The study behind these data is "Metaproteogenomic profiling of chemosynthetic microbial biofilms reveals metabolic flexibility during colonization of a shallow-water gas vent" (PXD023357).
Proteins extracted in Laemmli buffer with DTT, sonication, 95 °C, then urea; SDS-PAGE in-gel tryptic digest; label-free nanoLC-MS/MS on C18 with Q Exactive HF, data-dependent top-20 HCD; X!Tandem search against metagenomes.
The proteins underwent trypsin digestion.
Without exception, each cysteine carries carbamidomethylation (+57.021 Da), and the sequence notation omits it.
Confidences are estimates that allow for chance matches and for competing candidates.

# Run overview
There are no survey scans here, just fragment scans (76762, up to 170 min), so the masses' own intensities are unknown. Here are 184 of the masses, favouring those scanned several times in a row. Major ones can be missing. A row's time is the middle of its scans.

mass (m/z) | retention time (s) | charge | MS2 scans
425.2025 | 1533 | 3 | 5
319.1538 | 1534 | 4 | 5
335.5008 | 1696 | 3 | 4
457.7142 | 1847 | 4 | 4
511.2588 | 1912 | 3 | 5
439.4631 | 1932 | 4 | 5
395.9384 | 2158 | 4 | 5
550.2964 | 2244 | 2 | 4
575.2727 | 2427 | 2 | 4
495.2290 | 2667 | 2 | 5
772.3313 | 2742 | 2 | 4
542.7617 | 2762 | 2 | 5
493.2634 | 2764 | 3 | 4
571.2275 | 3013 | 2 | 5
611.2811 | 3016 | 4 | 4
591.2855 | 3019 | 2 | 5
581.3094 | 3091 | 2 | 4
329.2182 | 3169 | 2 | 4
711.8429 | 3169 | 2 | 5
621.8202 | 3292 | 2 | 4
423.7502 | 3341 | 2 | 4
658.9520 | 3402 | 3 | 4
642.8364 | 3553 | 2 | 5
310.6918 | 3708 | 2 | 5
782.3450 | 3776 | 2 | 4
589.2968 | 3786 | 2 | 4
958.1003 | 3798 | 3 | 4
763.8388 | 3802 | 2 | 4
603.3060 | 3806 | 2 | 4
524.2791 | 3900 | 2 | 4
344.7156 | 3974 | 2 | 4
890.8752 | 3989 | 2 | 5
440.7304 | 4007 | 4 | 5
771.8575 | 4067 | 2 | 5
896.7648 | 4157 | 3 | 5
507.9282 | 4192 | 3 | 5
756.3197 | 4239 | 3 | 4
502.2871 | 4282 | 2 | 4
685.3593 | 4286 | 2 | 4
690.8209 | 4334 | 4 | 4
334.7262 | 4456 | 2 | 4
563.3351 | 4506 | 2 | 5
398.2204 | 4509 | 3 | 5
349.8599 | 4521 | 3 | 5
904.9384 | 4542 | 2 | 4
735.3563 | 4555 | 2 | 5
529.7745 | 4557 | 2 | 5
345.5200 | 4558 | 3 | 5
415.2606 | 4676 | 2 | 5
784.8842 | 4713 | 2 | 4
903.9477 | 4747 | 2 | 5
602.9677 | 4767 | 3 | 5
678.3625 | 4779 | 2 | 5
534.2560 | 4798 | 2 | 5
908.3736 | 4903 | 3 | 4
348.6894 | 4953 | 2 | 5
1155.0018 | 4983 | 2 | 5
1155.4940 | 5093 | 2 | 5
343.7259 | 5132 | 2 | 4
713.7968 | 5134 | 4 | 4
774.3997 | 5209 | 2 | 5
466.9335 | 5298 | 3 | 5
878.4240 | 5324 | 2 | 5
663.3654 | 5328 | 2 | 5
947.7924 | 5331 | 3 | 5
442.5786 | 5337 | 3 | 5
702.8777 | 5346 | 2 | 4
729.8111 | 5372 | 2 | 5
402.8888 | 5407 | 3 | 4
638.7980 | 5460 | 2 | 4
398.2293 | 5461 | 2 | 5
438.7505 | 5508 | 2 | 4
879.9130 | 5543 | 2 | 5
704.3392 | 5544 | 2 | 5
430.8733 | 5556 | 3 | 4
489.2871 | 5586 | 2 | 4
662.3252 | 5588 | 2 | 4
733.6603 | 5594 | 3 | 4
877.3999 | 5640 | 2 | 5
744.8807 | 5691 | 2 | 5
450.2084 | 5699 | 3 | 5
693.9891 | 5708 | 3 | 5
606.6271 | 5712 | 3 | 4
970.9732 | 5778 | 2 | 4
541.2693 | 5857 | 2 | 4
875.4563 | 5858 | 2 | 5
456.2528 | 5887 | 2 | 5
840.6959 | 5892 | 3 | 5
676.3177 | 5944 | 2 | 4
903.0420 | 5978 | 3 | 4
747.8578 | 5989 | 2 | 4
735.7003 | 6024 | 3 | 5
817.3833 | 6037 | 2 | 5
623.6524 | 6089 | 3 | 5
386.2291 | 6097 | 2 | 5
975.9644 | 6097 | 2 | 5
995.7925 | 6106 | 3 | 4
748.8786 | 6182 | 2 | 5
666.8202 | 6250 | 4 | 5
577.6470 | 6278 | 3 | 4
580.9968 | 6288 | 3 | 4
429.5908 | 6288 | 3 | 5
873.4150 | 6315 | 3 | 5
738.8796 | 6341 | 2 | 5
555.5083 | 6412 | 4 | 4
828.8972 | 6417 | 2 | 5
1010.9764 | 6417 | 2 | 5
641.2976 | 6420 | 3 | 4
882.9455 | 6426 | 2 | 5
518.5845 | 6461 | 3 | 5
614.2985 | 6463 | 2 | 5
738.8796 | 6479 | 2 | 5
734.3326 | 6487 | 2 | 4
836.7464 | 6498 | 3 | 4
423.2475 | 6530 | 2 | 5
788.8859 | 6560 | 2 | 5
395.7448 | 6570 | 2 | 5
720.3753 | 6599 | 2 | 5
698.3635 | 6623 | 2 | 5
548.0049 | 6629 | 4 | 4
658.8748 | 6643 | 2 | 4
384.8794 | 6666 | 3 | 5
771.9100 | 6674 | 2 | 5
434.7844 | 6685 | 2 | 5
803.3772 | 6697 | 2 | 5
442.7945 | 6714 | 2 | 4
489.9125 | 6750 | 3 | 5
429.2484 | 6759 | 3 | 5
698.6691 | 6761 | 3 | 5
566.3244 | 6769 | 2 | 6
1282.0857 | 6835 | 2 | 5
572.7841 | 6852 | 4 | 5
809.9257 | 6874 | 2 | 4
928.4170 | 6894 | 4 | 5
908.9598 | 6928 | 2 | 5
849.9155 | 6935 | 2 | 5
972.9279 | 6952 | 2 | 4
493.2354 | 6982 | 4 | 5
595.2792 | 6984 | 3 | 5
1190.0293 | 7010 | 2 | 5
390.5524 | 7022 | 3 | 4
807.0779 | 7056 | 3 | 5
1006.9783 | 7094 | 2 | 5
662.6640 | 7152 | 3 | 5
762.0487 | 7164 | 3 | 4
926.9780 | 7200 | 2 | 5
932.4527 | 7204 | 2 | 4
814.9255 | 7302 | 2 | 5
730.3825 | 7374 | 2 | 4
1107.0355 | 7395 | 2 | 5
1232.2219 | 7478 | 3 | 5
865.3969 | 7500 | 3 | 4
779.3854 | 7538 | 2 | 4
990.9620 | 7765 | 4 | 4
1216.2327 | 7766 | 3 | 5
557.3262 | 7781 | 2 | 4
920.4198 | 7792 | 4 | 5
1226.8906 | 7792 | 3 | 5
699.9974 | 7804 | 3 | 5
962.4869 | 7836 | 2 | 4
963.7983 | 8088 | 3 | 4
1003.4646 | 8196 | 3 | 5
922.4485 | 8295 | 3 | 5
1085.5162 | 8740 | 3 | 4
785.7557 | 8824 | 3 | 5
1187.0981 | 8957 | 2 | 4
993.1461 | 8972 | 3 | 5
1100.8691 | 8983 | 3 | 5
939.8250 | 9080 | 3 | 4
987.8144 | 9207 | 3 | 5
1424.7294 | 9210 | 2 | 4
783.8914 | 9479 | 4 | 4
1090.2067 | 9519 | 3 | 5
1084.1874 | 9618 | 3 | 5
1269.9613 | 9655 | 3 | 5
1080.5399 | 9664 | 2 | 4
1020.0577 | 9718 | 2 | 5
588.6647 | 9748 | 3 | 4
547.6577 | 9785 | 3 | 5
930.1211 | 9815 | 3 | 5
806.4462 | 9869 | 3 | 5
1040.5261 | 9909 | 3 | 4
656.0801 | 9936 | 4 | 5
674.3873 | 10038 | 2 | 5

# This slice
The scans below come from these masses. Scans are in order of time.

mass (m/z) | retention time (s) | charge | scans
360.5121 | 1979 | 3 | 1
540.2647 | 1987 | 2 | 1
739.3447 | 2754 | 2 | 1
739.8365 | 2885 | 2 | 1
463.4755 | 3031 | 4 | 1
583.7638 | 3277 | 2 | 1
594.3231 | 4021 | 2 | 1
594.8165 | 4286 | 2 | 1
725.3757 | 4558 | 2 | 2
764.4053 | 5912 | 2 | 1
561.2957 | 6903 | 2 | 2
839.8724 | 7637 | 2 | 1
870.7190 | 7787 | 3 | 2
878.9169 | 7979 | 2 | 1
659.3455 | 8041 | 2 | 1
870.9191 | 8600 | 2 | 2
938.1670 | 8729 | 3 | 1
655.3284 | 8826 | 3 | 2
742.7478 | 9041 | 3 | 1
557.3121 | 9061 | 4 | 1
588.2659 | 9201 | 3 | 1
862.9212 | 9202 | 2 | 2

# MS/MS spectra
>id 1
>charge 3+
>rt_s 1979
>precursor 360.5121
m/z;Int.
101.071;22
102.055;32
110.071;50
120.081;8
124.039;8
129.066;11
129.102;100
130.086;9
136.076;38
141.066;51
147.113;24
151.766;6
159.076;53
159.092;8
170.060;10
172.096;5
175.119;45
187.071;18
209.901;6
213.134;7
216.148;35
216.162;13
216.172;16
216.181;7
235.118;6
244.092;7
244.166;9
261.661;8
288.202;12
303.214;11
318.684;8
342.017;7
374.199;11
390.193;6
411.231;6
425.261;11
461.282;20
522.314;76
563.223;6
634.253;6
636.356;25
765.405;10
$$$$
Likeliest peptide: GEGAENPHIR
P(correct): 0.99
Labelled peaks: 175.119 (y1), 288.202 (y2), 425.261 (y3), 213.134 (y3 2+), 522.314 (y4), 261.661 (y4 2+), 636.356 (y5), 318.684 (y5 2+), 765.405 (y6), 187.071 (b2), 244.092 (b3), 374.199 (y6-H2O 2+), 159.076 (a2), 101.071 (GA-CO internal), 129.066 (GA internal), 235.118 (PH internal), 102.055 (immonium E), 110.071 (immonium H)

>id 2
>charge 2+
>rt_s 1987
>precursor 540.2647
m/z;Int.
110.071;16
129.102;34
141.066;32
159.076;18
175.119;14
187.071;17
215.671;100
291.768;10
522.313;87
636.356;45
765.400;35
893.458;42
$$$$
The same neutral mass as scan 1, in a different charge state and at about the same time. Shared peaks include that scan's b2, y1, y4, y5 and y6.
Likeliest peptide: GEGAENPHIR
P(correct): 0.99
Labelled peaks: 175.119 (y1), 522.313 (y4), 636.356 (y5), 765.400 (y6), 893.458 (y8), 187.071 (b2), 159.076 (a2), 110.071 (immonium H)

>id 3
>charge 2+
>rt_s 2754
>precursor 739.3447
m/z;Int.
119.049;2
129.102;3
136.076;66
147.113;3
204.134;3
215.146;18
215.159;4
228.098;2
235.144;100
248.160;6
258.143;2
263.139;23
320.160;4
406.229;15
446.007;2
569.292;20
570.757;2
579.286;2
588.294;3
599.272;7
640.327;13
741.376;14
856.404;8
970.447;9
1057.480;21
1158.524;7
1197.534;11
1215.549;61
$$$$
Likeliest peptide: YVGTSNDTAYGTTK
P(correct): 0.99
Labelled peaks: 147.113 (y1), 248.160 (y2), 406.229 (y4), 569.292 (y5), 640.327 (y6), 741.376 (y7), 856.404 (y8), 970.447 (y9), 1057.480 (y10), 1158.524 (y11), 1215.549 (y12), 263.139 (b2), 320.160 (b3), 129.102 (y1-H2O), 570.757 (y11-H2O 2+), 1197.534 (y12-H2O), 599.272 (y12-H2O 2+), 235.144 (a2), 258.143 (VGT internal), 136.076 (immonium Y)

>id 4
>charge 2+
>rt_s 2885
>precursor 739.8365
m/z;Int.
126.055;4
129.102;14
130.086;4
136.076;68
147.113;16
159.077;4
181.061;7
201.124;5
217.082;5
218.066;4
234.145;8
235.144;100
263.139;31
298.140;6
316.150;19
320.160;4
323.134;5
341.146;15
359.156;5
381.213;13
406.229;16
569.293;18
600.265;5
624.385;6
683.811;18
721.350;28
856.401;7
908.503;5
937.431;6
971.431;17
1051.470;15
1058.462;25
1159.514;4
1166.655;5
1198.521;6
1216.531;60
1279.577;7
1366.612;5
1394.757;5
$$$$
Relative to scan 3, this peptide measures about 0.98 Da heavier. The peaks in common include that scan's b2, b3, y1, y4, y5 and y8. Shifted by that mass: scan 3's y9 to 971.431, y10 to 1058.462, y11 to 1159.514, y12 to 1216.531.
Likeliest peptide: YVGTSN(+0.98)DTAYGTTK
P(correct): 0.99
Labelled peaks: 147.113 (y1), 406.229 (y4), 569.293 (y5), 856.401 (y8), 971.431 (y9), 1058.462 (y10), 1159.514 (y11), 1216.531 (y12), 263.139 (b2), 320.160 (b3), 129.102 (y1-H2O), 130.086 (y1-NH3), 1198.521 (y12-H2O), 235.144 (a2), 159.077 (GT internal), 217.082 (DT internal), 136.076 (immonium Y)

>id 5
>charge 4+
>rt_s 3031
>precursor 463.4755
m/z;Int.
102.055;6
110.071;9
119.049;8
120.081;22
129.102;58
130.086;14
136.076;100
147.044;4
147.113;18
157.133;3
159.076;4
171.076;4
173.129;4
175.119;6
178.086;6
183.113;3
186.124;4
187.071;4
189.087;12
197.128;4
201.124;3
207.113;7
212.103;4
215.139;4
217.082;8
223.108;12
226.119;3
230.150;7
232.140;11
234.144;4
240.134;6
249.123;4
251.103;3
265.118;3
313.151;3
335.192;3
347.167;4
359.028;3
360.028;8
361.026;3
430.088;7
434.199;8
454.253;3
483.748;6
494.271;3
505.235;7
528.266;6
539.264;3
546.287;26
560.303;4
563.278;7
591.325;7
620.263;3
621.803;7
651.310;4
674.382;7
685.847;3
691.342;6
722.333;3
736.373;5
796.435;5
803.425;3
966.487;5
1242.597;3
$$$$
Likeliest peptide: YSETKFEYEKPNTSK
P(correct): 0.99
Labelled peaks: 147.113 (y1), 234.144 (y2), 335.192 (y3), 546.287 (y5), 674.382 (y6), 803.425 (y7), 966.487 (y8), 483.748 (y8 2+), 1242.597 (y10), 621.803 (y10 2+), 685.847 (y11 2+), 736.373 (y12 2+), 563.278 (y14 3+), 251.103 (b2), 129.102 (y1-H2O), 130.086 (y1-NH3), 539.264 (y9-H2O 2+), 434.199 (b7-H2O 2+), 223.108 (a2), 171.076 (TS-H2O internal), 189.087 (TS internal), 212.103 (PN internal), 217.082 (SE internal), 230.150 (TK internal), 313.151 (PNT internal), 102.055 (immonium E), 120.081 (immonium F), 136.076 (immonium Y)

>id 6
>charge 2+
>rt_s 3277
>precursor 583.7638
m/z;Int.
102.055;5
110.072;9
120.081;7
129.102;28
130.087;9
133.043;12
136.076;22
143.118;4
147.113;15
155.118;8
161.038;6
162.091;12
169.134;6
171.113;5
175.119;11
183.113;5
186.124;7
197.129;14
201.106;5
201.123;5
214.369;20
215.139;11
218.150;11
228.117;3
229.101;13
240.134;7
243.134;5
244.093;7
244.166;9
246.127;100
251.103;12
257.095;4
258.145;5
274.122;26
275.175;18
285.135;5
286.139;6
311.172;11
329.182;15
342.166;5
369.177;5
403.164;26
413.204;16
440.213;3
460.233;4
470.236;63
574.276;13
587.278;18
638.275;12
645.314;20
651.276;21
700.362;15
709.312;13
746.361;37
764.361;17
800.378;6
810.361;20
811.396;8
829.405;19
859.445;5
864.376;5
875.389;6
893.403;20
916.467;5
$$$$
Likeliest peptide: CLELGNM(+15.99)DAK
P(correct): 0.99
Labelled peaks: 147.113 (y1), 218.150 (y2), 651.276 (y6), 764.361 (y7), 893.403 (y8), 274.122 (b2), 403.164 (b3), 129.102 (y1-H2O), 130.087 (y1-NH3), 201.123 (y2-NH3), 587.278 (y6-CH4SO), 700.362 (y7-CH4SO), 829.405 (y8-CH4SO), 875.389 (y8-H2O), 133.043 (a1), 246.127 (a2), 102.055 (immonium E)

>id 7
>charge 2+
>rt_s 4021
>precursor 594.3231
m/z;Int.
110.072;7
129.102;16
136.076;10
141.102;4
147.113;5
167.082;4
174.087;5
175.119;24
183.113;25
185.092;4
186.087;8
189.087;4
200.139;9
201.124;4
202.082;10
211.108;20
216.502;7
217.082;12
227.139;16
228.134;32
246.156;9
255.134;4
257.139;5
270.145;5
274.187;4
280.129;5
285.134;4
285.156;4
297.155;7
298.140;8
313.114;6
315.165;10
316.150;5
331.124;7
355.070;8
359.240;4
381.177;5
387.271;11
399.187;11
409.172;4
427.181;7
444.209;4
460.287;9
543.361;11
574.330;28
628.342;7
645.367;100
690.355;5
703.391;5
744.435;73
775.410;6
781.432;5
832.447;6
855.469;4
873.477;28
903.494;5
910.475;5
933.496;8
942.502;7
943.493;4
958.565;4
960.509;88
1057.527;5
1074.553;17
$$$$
Likeliest peptide: LNSEVANTLAR
P(correct): 0.99
Labelled peaks: 175.119 (y1), 246.156 (y2), 359.240 (y3), 460.287 (y4), 574.330 (y5), 645.367 (y6), 744.435 (y7), 873.477 (y8), 960.509 (y9), 1074.553 (y10), 228.134 (b2), 315.165 (b3), 444.209 (b4), 628.342 (y6-NH3), 855.469 (y8-H2O), 1057.527 (y10-NH3), 211.108 (b2-NH3), 297.155 (b3-H2O), 298.140 (b3-NH3), 427.181 (b4-NH3), 200.139 (a2), 174.087 (NS-CO internal), 186.087 (AN internal), 189.087 (SE-CO internal), 202.082 (NS internal), 217.082 (SE internal), 285.156 (VAN internal), 313.114 (NSE-H2O internal), 316.150 (SEV internal), 331.124 (NSE internal)

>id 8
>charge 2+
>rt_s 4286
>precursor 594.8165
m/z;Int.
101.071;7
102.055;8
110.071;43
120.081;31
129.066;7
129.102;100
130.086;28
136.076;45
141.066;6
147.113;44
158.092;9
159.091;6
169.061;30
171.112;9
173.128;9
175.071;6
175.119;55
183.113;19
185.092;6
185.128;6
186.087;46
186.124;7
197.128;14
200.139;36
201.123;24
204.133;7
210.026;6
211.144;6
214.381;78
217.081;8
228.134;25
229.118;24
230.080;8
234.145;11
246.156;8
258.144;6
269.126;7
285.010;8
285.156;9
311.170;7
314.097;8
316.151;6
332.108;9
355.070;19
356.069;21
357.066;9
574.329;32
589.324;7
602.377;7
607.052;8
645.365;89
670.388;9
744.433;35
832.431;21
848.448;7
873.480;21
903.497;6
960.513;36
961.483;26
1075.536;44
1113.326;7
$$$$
Against scan 7, this peptide measures about 0.99 Da heavier. Shared peaks include scan 7's y1, y2, y5, y6, y7, y8 and y9. Shifted by that mass: scan 7's b2 to 229.118, b3 to 316.151, y10 to 1075.536.
Likeliest peptide: LN(+0.98)SEVANTLAR
P(correct): 0.99
Labelled peaks: 175.119 (y1), 246.156 (y2), 574.329 (y5), 645.365 (y6), 744.433 (y7), 873.480 (y8), 960.513 (y9), 1075.536 (y10), 229.118 (b2), 316.151 (b3), 158.092 (y1-NH3), 201.123 (a2), 285.156 (VAN internal), 314.097 (N(+0.98)SE-H2O internal), 332.108 (N(+0.98)SE internal), 102.055 (immonium E)

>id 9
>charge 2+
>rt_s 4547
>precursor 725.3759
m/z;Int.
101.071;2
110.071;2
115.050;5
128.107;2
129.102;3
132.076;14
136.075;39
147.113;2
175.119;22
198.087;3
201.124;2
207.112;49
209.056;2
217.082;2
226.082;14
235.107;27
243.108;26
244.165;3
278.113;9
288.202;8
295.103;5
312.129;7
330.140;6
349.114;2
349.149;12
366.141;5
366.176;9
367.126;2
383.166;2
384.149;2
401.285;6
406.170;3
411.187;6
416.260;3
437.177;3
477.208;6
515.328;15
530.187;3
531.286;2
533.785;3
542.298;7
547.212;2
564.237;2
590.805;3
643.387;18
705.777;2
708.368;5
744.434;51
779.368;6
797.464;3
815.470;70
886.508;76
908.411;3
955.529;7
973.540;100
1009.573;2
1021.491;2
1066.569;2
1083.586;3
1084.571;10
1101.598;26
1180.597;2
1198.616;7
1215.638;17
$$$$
Likeliest peptide: AYNQSAATQNLLR
P(correct): 0.50
Not ruled out: AYNQSAATQNLIR (0.50)
I/L variants: identical fragment masses.
Labelled peaks for the first candidate: 175.119 (y1), 288.202 (y2), 401.285 (y3), 515.328 (y4), 643.387 (y5), 744.434 (y6), 815.470 (y7), 886.508 (y8), 973.540 (y9), 1101.598 (y10), 1215.638 (y11), 235.107 (b2), 349.149 (b3), 477.208 (b4), 564.237 (b5), 797.464 (y7-H2O), 955.529 (y9-H2O), 1083.586 (y10-H2O), 1084.571 (y10-NH3), 542.298 (y10-H2O 2+), 1198.616 (y11-NH3), 547.212 (b5-NH3), 207.112 (a2), 243.108 (NQ internal), 278.113 (YN internal), 312.129 (NQS-H2O internal), 330.140 (NQS internal), 406.170 (YNQ internal), 101.071 (immonium Q), 136.075 (immonium Y)

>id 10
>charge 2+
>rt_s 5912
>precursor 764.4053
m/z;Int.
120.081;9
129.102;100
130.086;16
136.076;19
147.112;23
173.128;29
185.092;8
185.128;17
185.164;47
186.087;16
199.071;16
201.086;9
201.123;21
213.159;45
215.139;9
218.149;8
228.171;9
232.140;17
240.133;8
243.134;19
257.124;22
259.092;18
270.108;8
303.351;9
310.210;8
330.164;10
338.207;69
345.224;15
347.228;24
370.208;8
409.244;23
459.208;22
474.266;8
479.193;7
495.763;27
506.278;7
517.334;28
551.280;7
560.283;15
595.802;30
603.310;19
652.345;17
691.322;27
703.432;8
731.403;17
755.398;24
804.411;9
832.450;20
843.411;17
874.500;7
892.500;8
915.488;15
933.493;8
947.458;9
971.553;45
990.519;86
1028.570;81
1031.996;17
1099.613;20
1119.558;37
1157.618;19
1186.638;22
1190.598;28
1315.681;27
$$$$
Likeliest peptide: (-17.03)-QLLAEGTTKEELGR
P(correct): 0.80
Not ruled out: (-17.03)-QLLAEGTTKEEIGR (0.20)
I/L variants: identical fragment masses.
Labelled peaks for the first candidate: 232.140 (y2), 345.224 (y3), 474.266 (y4), 603.310 (y5), 731.403 (y6), 832.450 (y7), 933.493 (y8), 990.519 (y9), 495.763 (y9 2+), 1119.558 (y10), 560.283 (y10 2+), 1190.598 (y11), 595.802 (y11 2+), 652.345 (y12 2+), 338.207 (b3), 409.244 (b4), 915.488 (y8-H2O), 551.280 (y10-H2O 2+), 310.210 (a3), 755.398 (precursor-H2O 2+)

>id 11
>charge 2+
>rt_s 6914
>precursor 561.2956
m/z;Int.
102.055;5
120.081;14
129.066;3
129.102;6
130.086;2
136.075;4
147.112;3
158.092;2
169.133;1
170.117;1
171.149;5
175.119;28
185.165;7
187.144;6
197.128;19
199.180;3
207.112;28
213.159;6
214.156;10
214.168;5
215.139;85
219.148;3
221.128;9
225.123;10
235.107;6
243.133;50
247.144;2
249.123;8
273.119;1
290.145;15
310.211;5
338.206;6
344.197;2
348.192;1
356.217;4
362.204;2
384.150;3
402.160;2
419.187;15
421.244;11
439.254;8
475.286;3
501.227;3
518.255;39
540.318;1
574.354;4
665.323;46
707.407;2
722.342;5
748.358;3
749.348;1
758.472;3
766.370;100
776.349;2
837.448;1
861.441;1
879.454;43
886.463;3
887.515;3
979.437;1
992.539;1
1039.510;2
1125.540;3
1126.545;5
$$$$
Likeliest peptide: ELITFVEDR
P(correct): 0.99
Labelled peaks: 175.119 (y1), 290.145 (y2), 419.187 (y3), 518.255 (y4), 665.323 (y5), 766.370 (y6), 879.454 (y7), 992.539 (y8), 243.133 (b2), 356.217 (b3), 158.092 (y1-NH3), 273.119 (y2-NH3), 402.160 (y3-NH3), 501.227 (y4-NH3), 748.358 (y6-H2O), 749.348 (y6-NH3), 861.441 (y7-H2O), 225.123 (b2-H2O), 338.206 (b3-H2O), 439.254 (b4-H2O), 102.055 (a1), 215.139 (a2), 219.148 (FV-CO internal), 221.128 (TF-CO internal), 247.144 (FV internal), 249.123 (TF internal), 344.197 (ITF-H2O internal), 348.192 (TFV internal), 362.204 (ITF internal), 120.081 (immonium F)

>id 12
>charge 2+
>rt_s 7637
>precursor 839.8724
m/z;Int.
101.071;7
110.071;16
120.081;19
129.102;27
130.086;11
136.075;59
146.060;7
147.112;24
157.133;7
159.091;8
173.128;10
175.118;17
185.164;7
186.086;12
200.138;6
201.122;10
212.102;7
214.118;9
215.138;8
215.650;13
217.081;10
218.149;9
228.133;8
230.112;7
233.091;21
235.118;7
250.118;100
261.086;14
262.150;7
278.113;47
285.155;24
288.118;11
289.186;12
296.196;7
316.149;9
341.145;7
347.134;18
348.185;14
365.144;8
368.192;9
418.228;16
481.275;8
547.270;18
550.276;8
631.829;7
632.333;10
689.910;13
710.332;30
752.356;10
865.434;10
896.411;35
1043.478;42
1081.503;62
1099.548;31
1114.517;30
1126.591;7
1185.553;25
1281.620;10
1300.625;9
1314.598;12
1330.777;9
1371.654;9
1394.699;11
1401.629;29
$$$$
Likeliest peptide: NYSEAAFWYEEAAK
P(correct): 0.99
Labelled peaks: 147.112 (y1), 218.149 (y2), 289.186 (y3), 418.228 (y4), 547.270 (y5), 710.332 (y6), 896.411 (y7), 1043.478 (y8), 1114.517 (y9), 1185.553 (y10), 1314.598 (y11), 1401.629 (y12), 278.113 (b2), 365.144 (b3), 129.102 (y1-H2O), 130.086 (y1-NH3), 200.138 (y2-H2O), 201.122 (y2-NH3), 261.086 (b2-NH3), 347.134 (b3-H2O), 250.118 (a2), 217.081 (SE internal), 288.118 (SEA internal), 120.081 (immonium F), 136.075 (immonium Y), 159.091 (immonium W)

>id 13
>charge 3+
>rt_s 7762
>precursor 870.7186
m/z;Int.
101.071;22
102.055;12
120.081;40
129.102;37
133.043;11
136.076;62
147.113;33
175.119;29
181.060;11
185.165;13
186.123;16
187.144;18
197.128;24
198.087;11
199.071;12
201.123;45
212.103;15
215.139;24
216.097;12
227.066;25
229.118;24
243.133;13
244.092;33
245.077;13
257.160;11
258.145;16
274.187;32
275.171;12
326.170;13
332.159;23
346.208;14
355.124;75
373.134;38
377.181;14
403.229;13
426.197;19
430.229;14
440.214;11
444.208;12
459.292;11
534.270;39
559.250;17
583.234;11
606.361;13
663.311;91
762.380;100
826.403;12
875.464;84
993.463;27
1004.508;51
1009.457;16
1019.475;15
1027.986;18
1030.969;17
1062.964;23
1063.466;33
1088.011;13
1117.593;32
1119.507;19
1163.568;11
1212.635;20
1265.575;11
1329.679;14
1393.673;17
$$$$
Likeliest peptide: EDQLDDEDKEEM(+15.99)LELVEMEVR
P(correct): 0.99
Labelled peaks: 175.119 (y1), 274.187 (y2), 403.229 (y3), 534.270 (y4), 663.311 (y5), 332.159 (y5 2+), 762.380 (y6), 875.464 (y7), 1004.508 (y8), 1117.593 (y9), 1393.673 (y11), 1062.964 (y17 2+), 1119.507 (y18 2+), 245.077 (b2), 373.134 (b3), 257.160 (y2-NH3), 1030.969 (y17-CH4SO 2+), 227.066 (b2-H2O), 355.124 (b3-H2O), 583.234 (b5-H2O), 102.055 (a1), 201.123 (LD-CO internal), 215.139 (LE-CO internal), 216.097 (DQ-CO internal), 229.118 (LD internal), 243.133 (LE internal), 244.092 (DQ internal), 258.145 (KE internal), 101.071 (immonium Q), 1063.466 (y17 2+ M+1)

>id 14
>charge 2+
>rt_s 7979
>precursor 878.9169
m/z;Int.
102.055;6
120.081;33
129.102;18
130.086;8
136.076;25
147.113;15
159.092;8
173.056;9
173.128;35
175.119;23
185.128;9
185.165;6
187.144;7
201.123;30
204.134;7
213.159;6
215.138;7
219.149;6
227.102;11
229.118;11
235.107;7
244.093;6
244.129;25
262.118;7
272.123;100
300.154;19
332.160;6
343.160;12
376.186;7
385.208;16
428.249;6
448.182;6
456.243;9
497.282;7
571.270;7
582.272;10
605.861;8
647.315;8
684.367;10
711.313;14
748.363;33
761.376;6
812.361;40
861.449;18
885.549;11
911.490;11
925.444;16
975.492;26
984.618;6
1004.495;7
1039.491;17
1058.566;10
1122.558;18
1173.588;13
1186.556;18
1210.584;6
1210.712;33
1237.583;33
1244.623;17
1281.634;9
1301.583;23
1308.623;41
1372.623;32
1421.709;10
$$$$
Likeliest peptide: DGVIADFNITEM(+15.99)M(+15.99)IR
P(correct): 0.99
Labelled peaks: 175.119 (y1), 582.272 (y4), 711.313 (y5), 812.361 (y6), 925.444 (y7), 1039.491 (y8), 1186.556 (y9), 1301.583 (y10), 1372.623 (y11), 173.056 (b2), 272.123 (b3), 385.208 (b4), 456.243 (b5), 571.270 (b6), 647.315 (y5-CH4SO), 748.363 (y6-CH4SO), 861.449 (y7-CH4SO), 975.492 (y8-CH4SO), 1122.558 (y9-CH4SO), 1237.583 (y10-CH4SO), 1308.623 (y11-CH4SO), 1421.709 (y12-CH4SO), 244.129 (a3), 428.249 (a5), 300.154 (IAD internal), 448.182 (ADFN internal), 102.055 (immonium E), 120.081 (immonium F)

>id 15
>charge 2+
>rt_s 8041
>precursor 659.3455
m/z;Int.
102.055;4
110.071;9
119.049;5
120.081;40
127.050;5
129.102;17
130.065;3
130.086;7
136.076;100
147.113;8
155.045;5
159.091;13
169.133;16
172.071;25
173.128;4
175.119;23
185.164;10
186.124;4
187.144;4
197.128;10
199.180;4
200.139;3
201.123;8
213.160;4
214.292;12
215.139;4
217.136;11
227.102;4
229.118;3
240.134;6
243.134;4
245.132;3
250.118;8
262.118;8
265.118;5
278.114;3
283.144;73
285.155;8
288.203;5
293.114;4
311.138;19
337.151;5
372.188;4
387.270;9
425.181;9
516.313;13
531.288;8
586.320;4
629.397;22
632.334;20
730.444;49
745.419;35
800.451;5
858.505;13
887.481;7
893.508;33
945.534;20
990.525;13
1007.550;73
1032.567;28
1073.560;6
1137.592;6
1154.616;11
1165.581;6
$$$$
Likeliest peptide: YFNYTLEVIR
P(correct): 0.99
Labelled peaks: 175.119 (y1), 288.203 (y2), 387.270 (y3), 516.313 (y4), 629.397 (y5), 730.444 (y6), 893.508 (y7), 1007.550 (y8), 1154.616 (y9), 311.138 (b2), 425.181 (b3), 990.525 (y8-NH3), 1137.592 (y9-NH3), 283.144 (a2), 185.164 (VI-CO internal), 187.144 (TL-CO internal), 197.128 (TL-H2O internal), 201.123 (EV-CO internal), 213.160 (VI internal), 215.139 (TL internal), 229.118 (EV internal), 243.134 (LE internal), 250.118 (NY-CO internal), 262.118 (FN internal), 265.118 (YT internal), 278.114 (NY internal), 102.055 (immonium E), 120.081 (immonium F), 136.076 (immonium Y)

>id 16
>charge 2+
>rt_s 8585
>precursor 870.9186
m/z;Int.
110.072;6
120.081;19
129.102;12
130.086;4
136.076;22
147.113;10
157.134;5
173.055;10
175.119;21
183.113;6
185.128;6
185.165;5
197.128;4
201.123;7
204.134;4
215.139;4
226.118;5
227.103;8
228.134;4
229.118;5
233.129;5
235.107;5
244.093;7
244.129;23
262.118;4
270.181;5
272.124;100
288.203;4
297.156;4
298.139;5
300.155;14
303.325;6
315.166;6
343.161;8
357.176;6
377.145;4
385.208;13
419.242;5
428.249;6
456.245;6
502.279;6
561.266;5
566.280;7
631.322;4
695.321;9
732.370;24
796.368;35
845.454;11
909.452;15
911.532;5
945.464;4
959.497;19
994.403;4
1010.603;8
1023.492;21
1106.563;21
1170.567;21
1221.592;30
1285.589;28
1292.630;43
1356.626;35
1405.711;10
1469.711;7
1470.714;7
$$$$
Against scan 14, this peptide measures about 16.00 Da lighter. Recurring here: scan 14's b2, b3, b4, b5 and y1. Shifted by that mass: that scan's y4 to 566.280, y5 to 695.321, y6 to 796.368, y7 to 909.452, y8 to 1023.492.
Likeliest peptide: DGVIADFNITEM(+15.99)MIR
P(correct): 0.90
Not ruled out: DGVIADFNITEMM(+15.99)IR (0.10)
Same sequence; the site is what is uncertain.
Labelled peaks for the first candidate: 175.119 (y1), 288.203 (y2), 419.242 (y3), 566.280 (y4), 695.321 (y5), 796.368 (y6), 909.452 (y7), 1023.492 (y8), 1170.567 (y9), 1285.589 (y10), 1356.626 (y11), 1469.711 (y12), 173.055 (b2), 272.124 (b3), 385.208 (b4), 456.245 (b5), 945.464 (b9), 502.279 (y4-CH4SO), 631.322 (y5-CH4SO), 732.370 (y6-CH4SO), 845.454 (y7-CH4SO), 959.497 (y8-CH4SO), 1106.563 (y9-CH4SO), 1221.592 (y10-CH4SO), 1292.630 (y11-CH4SO), 1405.711 (y12-CH4SO), 244.129 (a3), 428.249 (a5), 157.134 (IA-CO internal), 185.128 (IA internal), 197.128 (IT-H2O internal), 215.139 (IT internal), 228.134 (NI internal), 262.118 (FN internal), 270.181 (GVI internal), 300.155 (IAD internal), 377.145 (DFN internal), 120.081 (immonium F), 1470.714 (y12 M+1)

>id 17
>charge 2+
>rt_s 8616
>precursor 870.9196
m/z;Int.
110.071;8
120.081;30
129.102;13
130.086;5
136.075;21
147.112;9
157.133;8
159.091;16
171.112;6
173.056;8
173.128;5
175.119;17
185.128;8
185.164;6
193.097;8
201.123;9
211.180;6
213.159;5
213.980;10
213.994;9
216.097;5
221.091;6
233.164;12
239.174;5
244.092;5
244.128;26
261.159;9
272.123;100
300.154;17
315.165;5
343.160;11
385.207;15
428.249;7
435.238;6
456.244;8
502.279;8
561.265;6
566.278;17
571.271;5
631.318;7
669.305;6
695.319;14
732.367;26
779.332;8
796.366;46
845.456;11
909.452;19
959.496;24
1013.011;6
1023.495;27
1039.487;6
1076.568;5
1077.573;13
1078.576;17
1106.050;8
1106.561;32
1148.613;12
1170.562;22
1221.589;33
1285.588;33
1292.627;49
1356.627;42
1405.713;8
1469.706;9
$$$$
Same precursor as scan 16. A modification may sit on another residue here, which would move the fragments between the two sites. Shared peaks include scan 16's y5, y6, y7, y8, y9, y10, y11 and y12.
Likeliest peptide: DGVIADFNITEMM(+15.99)IR
P(correct): 0.95
Not ruled out: DGVIADFNITEM(+15.99)MIR (0.05)
Same sequence; the site is what is uncertain.
Labelled peaks for the first candidate: 175.119 (y1), 435.238 (y3), 566.278 (y4), 695.319 (y5), 796.366 (y6), 909.452 (y7), 1023.495 (y8), 1170.562 (y9), 1285.588 (y10), 1356.627 (y11), 1469.706 (y12), 173.056 (b2), 272.123 (b3), 385.207 (b4), 456.244 (b5), 571.271 (b6), 502.279 (y4-CH4SO), 631.318 (y5-CH4SO), 732.367 (y6-CH4SO), 845.456 (y7-CH4SO), 959.496 (y8-CH4SO), 1106.561 (y9-CH4SO), 1221.589 (y10-CH4SO), 1292.627 (y11-CH4SO), 1405.713 (y12-CH4SO), 244.128 (a3), 428.249 (a5), 157.133 (IA-CO internal), 185.128 (IA internal), 185.164 (VI-CO internal), 213.159 (VI internal), 300.154 (IAD internal), 120.081 (immonium F)

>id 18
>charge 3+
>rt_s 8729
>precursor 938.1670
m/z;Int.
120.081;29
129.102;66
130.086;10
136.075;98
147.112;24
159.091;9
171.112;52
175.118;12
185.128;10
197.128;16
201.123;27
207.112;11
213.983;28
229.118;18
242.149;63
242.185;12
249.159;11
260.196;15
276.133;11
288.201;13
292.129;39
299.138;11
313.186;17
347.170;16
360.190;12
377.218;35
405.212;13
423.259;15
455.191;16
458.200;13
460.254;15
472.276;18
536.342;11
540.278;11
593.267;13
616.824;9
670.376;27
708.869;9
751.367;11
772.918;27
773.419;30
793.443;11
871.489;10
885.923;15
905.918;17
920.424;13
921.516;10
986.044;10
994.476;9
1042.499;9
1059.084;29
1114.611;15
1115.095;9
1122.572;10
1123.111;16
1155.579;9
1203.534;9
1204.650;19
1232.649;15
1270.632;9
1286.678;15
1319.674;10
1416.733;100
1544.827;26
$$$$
Likeliest peptide: LGAYYQFQALIKPSPDNIQELYLK
P(correct): 0.99
Labelled peaks: 147.112 (y1), 260.196 (y2), 423.259 (y3), 536.342 (y4), 793.443 (y6), 1232.649 (y10), 616.824 (y10 2+), 1319.674 (y11), 1416.733 (y12), 708.869 (y12 2+), 1544.827 (y13), 772.918 (y13 2+), 921.516 (y16 2+), 1059.084 (y18 2+), 1123.111 (y19 2+), 1204.650 (y20 2+), 171.112 (b2), 242.149 (b3), 405.212 (b4), 1042.499 (b9), 1155.579 (b10), 129.102 (y1-H2O), 130.086 (y1-NH3), 242.185 (y2-H2O), 377.218 (a4), 185.128 (AL internal), 276.133 (QF internal), 292.129 (YQ internal), 313.186 (QAL internal), 347.170 (FQA internal), 455.191 (YYQ internal), 460.254 (FQAL internal), 120.081 (immonium F), 136.075 (immonium Y), 773.419 (y13 2+ M+1)

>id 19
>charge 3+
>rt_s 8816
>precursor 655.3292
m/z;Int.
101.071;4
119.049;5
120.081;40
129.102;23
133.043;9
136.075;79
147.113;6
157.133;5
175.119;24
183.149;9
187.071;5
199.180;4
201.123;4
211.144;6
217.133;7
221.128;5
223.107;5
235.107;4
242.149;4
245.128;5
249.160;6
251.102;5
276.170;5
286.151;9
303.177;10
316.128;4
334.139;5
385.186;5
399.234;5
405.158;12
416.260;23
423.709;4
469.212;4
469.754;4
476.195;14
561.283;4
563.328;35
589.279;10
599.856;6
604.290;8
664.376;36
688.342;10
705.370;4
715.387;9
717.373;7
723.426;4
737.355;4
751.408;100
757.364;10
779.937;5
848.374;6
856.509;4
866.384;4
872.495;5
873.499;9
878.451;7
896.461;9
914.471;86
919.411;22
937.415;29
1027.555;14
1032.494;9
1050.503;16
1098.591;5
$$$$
Likeliest peptide: EGFKPFCALYSTFLQR
P(correct): 0.99
Labelled peaks: 175.119 (y1), 303.177 (y2), 416.260 (y3), 563.328 (y4), 664.376 (y5), 751.408 (y6), 914.471 (y7), 1027.555 (y8), 1098.591 (y9), 187.071 (b2), 334.139 (b3), 866.384 (b7), 937.415 (b8), 469.212 (b8 2+), 1050.503 (b9), 286.151 (y2-NH3), 399.234 (y3-NH3), 896.461 (y7-H2O), 316.128 (b3-H2O), 223.107 (b4-NH3 2+), 688.342 (b6-H2O), 848.374 (b7-H2O), 919.411 (b8-H2O), 1032.494 (b9-H2O), 217.133 (PF-CO internal), 242.149 (LQ internal), 245.128 (PF internal), 251.102 (YS internal), 276.170 (FK internal), 405.158 (PFC internal), 476.195 (PFCA internal), 589.279 (PFCAL internal), 101.071 (immonium Q), 120.081 (immonium F), 133.043 (immonium C(cam)), 136.075 (immonium Y)

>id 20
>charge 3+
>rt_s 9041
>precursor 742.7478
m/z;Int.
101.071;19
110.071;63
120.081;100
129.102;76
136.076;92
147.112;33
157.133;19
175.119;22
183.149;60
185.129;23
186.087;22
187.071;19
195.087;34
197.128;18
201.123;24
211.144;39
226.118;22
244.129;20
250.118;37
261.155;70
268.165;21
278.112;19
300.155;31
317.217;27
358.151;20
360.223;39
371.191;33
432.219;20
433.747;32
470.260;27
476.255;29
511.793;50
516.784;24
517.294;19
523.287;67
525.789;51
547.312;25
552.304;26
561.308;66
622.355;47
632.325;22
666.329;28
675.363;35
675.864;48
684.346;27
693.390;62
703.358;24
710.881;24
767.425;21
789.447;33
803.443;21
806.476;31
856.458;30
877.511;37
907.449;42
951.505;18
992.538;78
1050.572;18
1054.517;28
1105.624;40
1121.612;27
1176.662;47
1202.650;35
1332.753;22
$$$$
Likeliest peptide: unknown

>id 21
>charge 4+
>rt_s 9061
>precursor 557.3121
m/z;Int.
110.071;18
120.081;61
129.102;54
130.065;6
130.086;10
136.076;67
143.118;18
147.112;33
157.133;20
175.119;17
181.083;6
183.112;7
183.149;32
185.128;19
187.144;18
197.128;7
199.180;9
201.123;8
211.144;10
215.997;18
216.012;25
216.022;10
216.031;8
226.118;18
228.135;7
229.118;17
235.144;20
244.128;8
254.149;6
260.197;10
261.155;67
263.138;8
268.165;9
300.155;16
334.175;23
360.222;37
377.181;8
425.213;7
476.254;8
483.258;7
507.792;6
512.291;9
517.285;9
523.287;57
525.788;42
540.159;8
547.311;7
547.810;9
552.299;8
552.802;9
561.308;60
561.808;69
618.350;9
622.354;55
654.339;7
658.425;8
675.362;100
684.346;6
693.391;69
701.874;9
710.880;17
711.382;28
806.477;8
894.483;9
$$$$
Likeliest peptide: (+26.02)-HGYKPTAIGVAIDALAVYVNK
P(correct): 0.65
Labelled peaks: 147.112 (y1), 261.155 (y2), 360.222 (y3), 523.287 (y4), 622.354 (y5), 693.391 (y6), 806.477 (y7), 894.483 (b8), 476.254 (b9 2+), 525.788 (b10 2+), 561.308 (b11 2+), 675.362 (b13 2+), 710.880 (b14 2+), 129.102 (y1-H2O), 130.086 (y1-NH3), 244.128 (y2-NH3), 552.299 (b11-H2O 2+), 701.874 (b14-H2O 2+), 157.133 (AI-CO internal), 185.128 (AI internal), 201.123 (ID-CO internal), 228.135 (GVA internal), 229.118 (ID internal), 235.144 (VY-CO internal), 263.138 (VY internal), 300.155 (AID internal), 334.175 (AVY internal), 377.181 (YVN internal), 110.071 (immonium H), 136.076 (immonium Y), 552.802 (b11-H2O 2+ M+1), 561.808 (b11 2+ M+1), 711.382 (b14 2+ M+1)

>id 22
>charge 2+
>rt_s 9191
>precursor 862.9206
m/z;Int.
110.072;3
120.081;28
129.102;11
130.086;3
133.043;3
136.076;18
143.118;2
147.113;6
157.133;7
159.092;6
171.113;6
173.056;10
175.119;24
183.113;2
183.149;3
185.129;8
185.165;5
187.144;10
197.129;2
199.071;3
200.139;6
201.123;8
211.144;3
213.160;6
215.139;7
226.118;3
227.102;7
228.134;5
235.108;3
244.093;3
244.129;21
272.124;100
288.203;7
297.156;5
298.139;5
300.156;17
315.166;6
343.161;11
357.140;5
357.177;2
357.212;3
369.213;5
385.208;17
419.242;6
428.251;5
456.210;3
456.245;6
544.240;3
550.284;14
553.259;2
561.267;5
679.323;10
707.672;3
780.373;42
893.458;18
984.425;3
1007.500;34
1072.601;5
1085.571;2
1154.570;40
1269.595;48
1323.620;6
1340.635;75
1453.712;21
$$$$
Compared with scan 16, the neutral mass is about 16.00 Da lighter. Recurring here: that scan's b2, b3, b4, b5, y1, y2 and y3. Shifted by that mass: scan 16's y4 to 550.284, y5 to 679.323, y6 to 780.373, y7 to 893.458, y8 to 1007.500.
Likeliest peptide: DGVIADFNITEMMIR
P(correct): 0.99
Labelled peaks: 175.119 (y1), 288.203 (y2), 419.242 (y3), 550.284 (y4), 679.323 (y5), 780.373 (y6), 893.458 (y7), 1007.500 (y8), 1154.570 (y9), 1269.595 (y10), 1340.635 (y11), 1453.712 (y12), 173.056 (b2), 272.124 (b3), 385.208 (b4), 456.245 (b5), 553.259 (b6-H2O), 244.129 (a3), 357.212 (a4), 428.251 (a5), 157.133 (IA-CO internal), 185.129 (IA internal), 185.165 (VI-CO internal), 187.144 (IT-CO internal), 197.129 (IT-H2O internal), 200.139 (NI-CO internal), 213.160 (VI internal), 215.139 (IT internal), 228.134 (NI internal), 300.156 (IAD internal), 120.081 (immonium F)

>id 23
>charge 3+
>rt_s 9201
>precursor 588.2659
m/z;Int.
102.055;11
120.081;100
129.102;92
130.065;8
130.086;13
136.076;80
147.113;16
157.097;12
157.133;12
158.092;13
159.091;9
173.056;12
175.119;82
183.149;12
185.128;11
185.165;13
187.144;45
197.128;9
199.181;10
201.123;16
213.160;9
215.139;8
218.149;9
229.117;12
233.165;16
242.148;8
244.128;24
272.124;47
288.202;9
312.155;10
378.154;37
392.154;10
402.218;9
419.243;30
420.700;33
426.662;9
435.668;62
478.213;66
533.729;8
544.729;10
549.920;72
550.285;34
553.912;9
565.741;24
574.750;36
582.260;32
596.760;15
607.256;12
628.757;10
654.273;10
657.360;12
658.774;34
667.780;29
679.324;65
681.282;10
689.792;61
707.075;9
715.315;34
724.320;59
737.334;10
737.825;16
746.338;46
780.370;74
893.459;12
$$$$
Against scan 22, this peptide measures about 37.95 Da heavier. The peaks in common include that scan's b3, y1, y2, y3, y4, y5, y6 and y7.
Likeliest peptide: DGVIADFNITEMMIR plus a calcium ion in place of two protons (+37.947 Da), site not determined
P(correct): 0.90
Labelled peaks: 175.119 (y1), 288.202 (y2), 419.243 (y3), 550.285 (y4), 679.324 (y5), 780.370 (y6), 893.459 (y7), 654.273 (y10 2+), 689.792 (y11 2+), 746.338 (y12 2+), 549.920 (y14 3+), 173.056 (b2), 272.124 (b3), 158.092 (y1-NH3), 402.218 (y3-NH3), 681.282 (y11-NH3 2+), 737.334 (y12-H2O 2+), 737.825 (y12-NH3 2+), 244.128 (a3), 582.260 (precursor-H2O 3+), 129.102 (GV-CO internal), 157.097 (GV internal), 157.133 (IA-CO internal), 185.128 (IA internal), 185.165 (VI-CO internal), 187.144 (IT-CO internal), 197.128 (IT-H2O internal), 213.160 (VI internal), 215.139 (IT internal), 102.055 (immonium E), 120.081 (immonium F)

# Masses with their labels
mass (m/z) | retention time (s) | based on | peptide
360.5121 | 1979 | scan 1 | GEGAENPHIR
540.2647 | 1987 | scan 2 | GEGAENPHIR
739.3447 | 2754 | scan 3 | YVGTSNDTAYGTTK
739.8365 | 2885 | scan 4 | YVGTSN(+0.98)DTAYGTTK
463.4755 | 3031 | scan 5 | YSETKFEYEKPNTSK
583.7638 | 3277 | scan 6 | CLELGNM(+15.99)DAK
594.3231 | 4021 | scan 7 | LNSEVANTLAR
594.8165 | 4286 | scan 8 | LN(+0.98)SEVANTLAR
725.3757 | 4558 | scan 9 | AYNQSAATQNLLR (I or L uncertain)
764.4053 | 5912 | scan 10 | (-17.03)-QLLAEGTTKEELGR (I or L uncertain)
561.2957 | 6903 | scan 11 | ELITFVEDR
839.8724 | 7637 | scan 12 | NYSEAAFWYEEAAK
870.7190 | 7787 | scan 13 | EDQLDDEDKEEM(+15.99)LELVEMEVR
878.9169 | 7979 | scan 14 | DGVIADFNITEM(+15.99)M(+15.99)IR
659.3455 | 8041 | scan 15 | YFNYTLEVIR
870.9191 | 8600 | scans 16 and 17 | DGVIADFNITEMM(+15.99)IR (site uncertain)
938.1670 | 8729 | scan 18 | LGAYYQFQALIKPSPDNIQELYLK
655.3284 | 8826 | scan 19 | EGFKPFCALYSTFLQR
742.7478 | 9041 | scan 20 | unlabelled
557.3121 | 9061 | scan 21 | (+26.02)-HGYKPTAIGVAIDALAVYVNK (uncertain)
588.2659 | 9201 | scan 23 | DGVIADFNITEMMIR with a calcium ion in place of two protons (+37.947 Da); the site is not settled
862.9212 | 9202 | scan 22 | DGVIADFNITEMMIR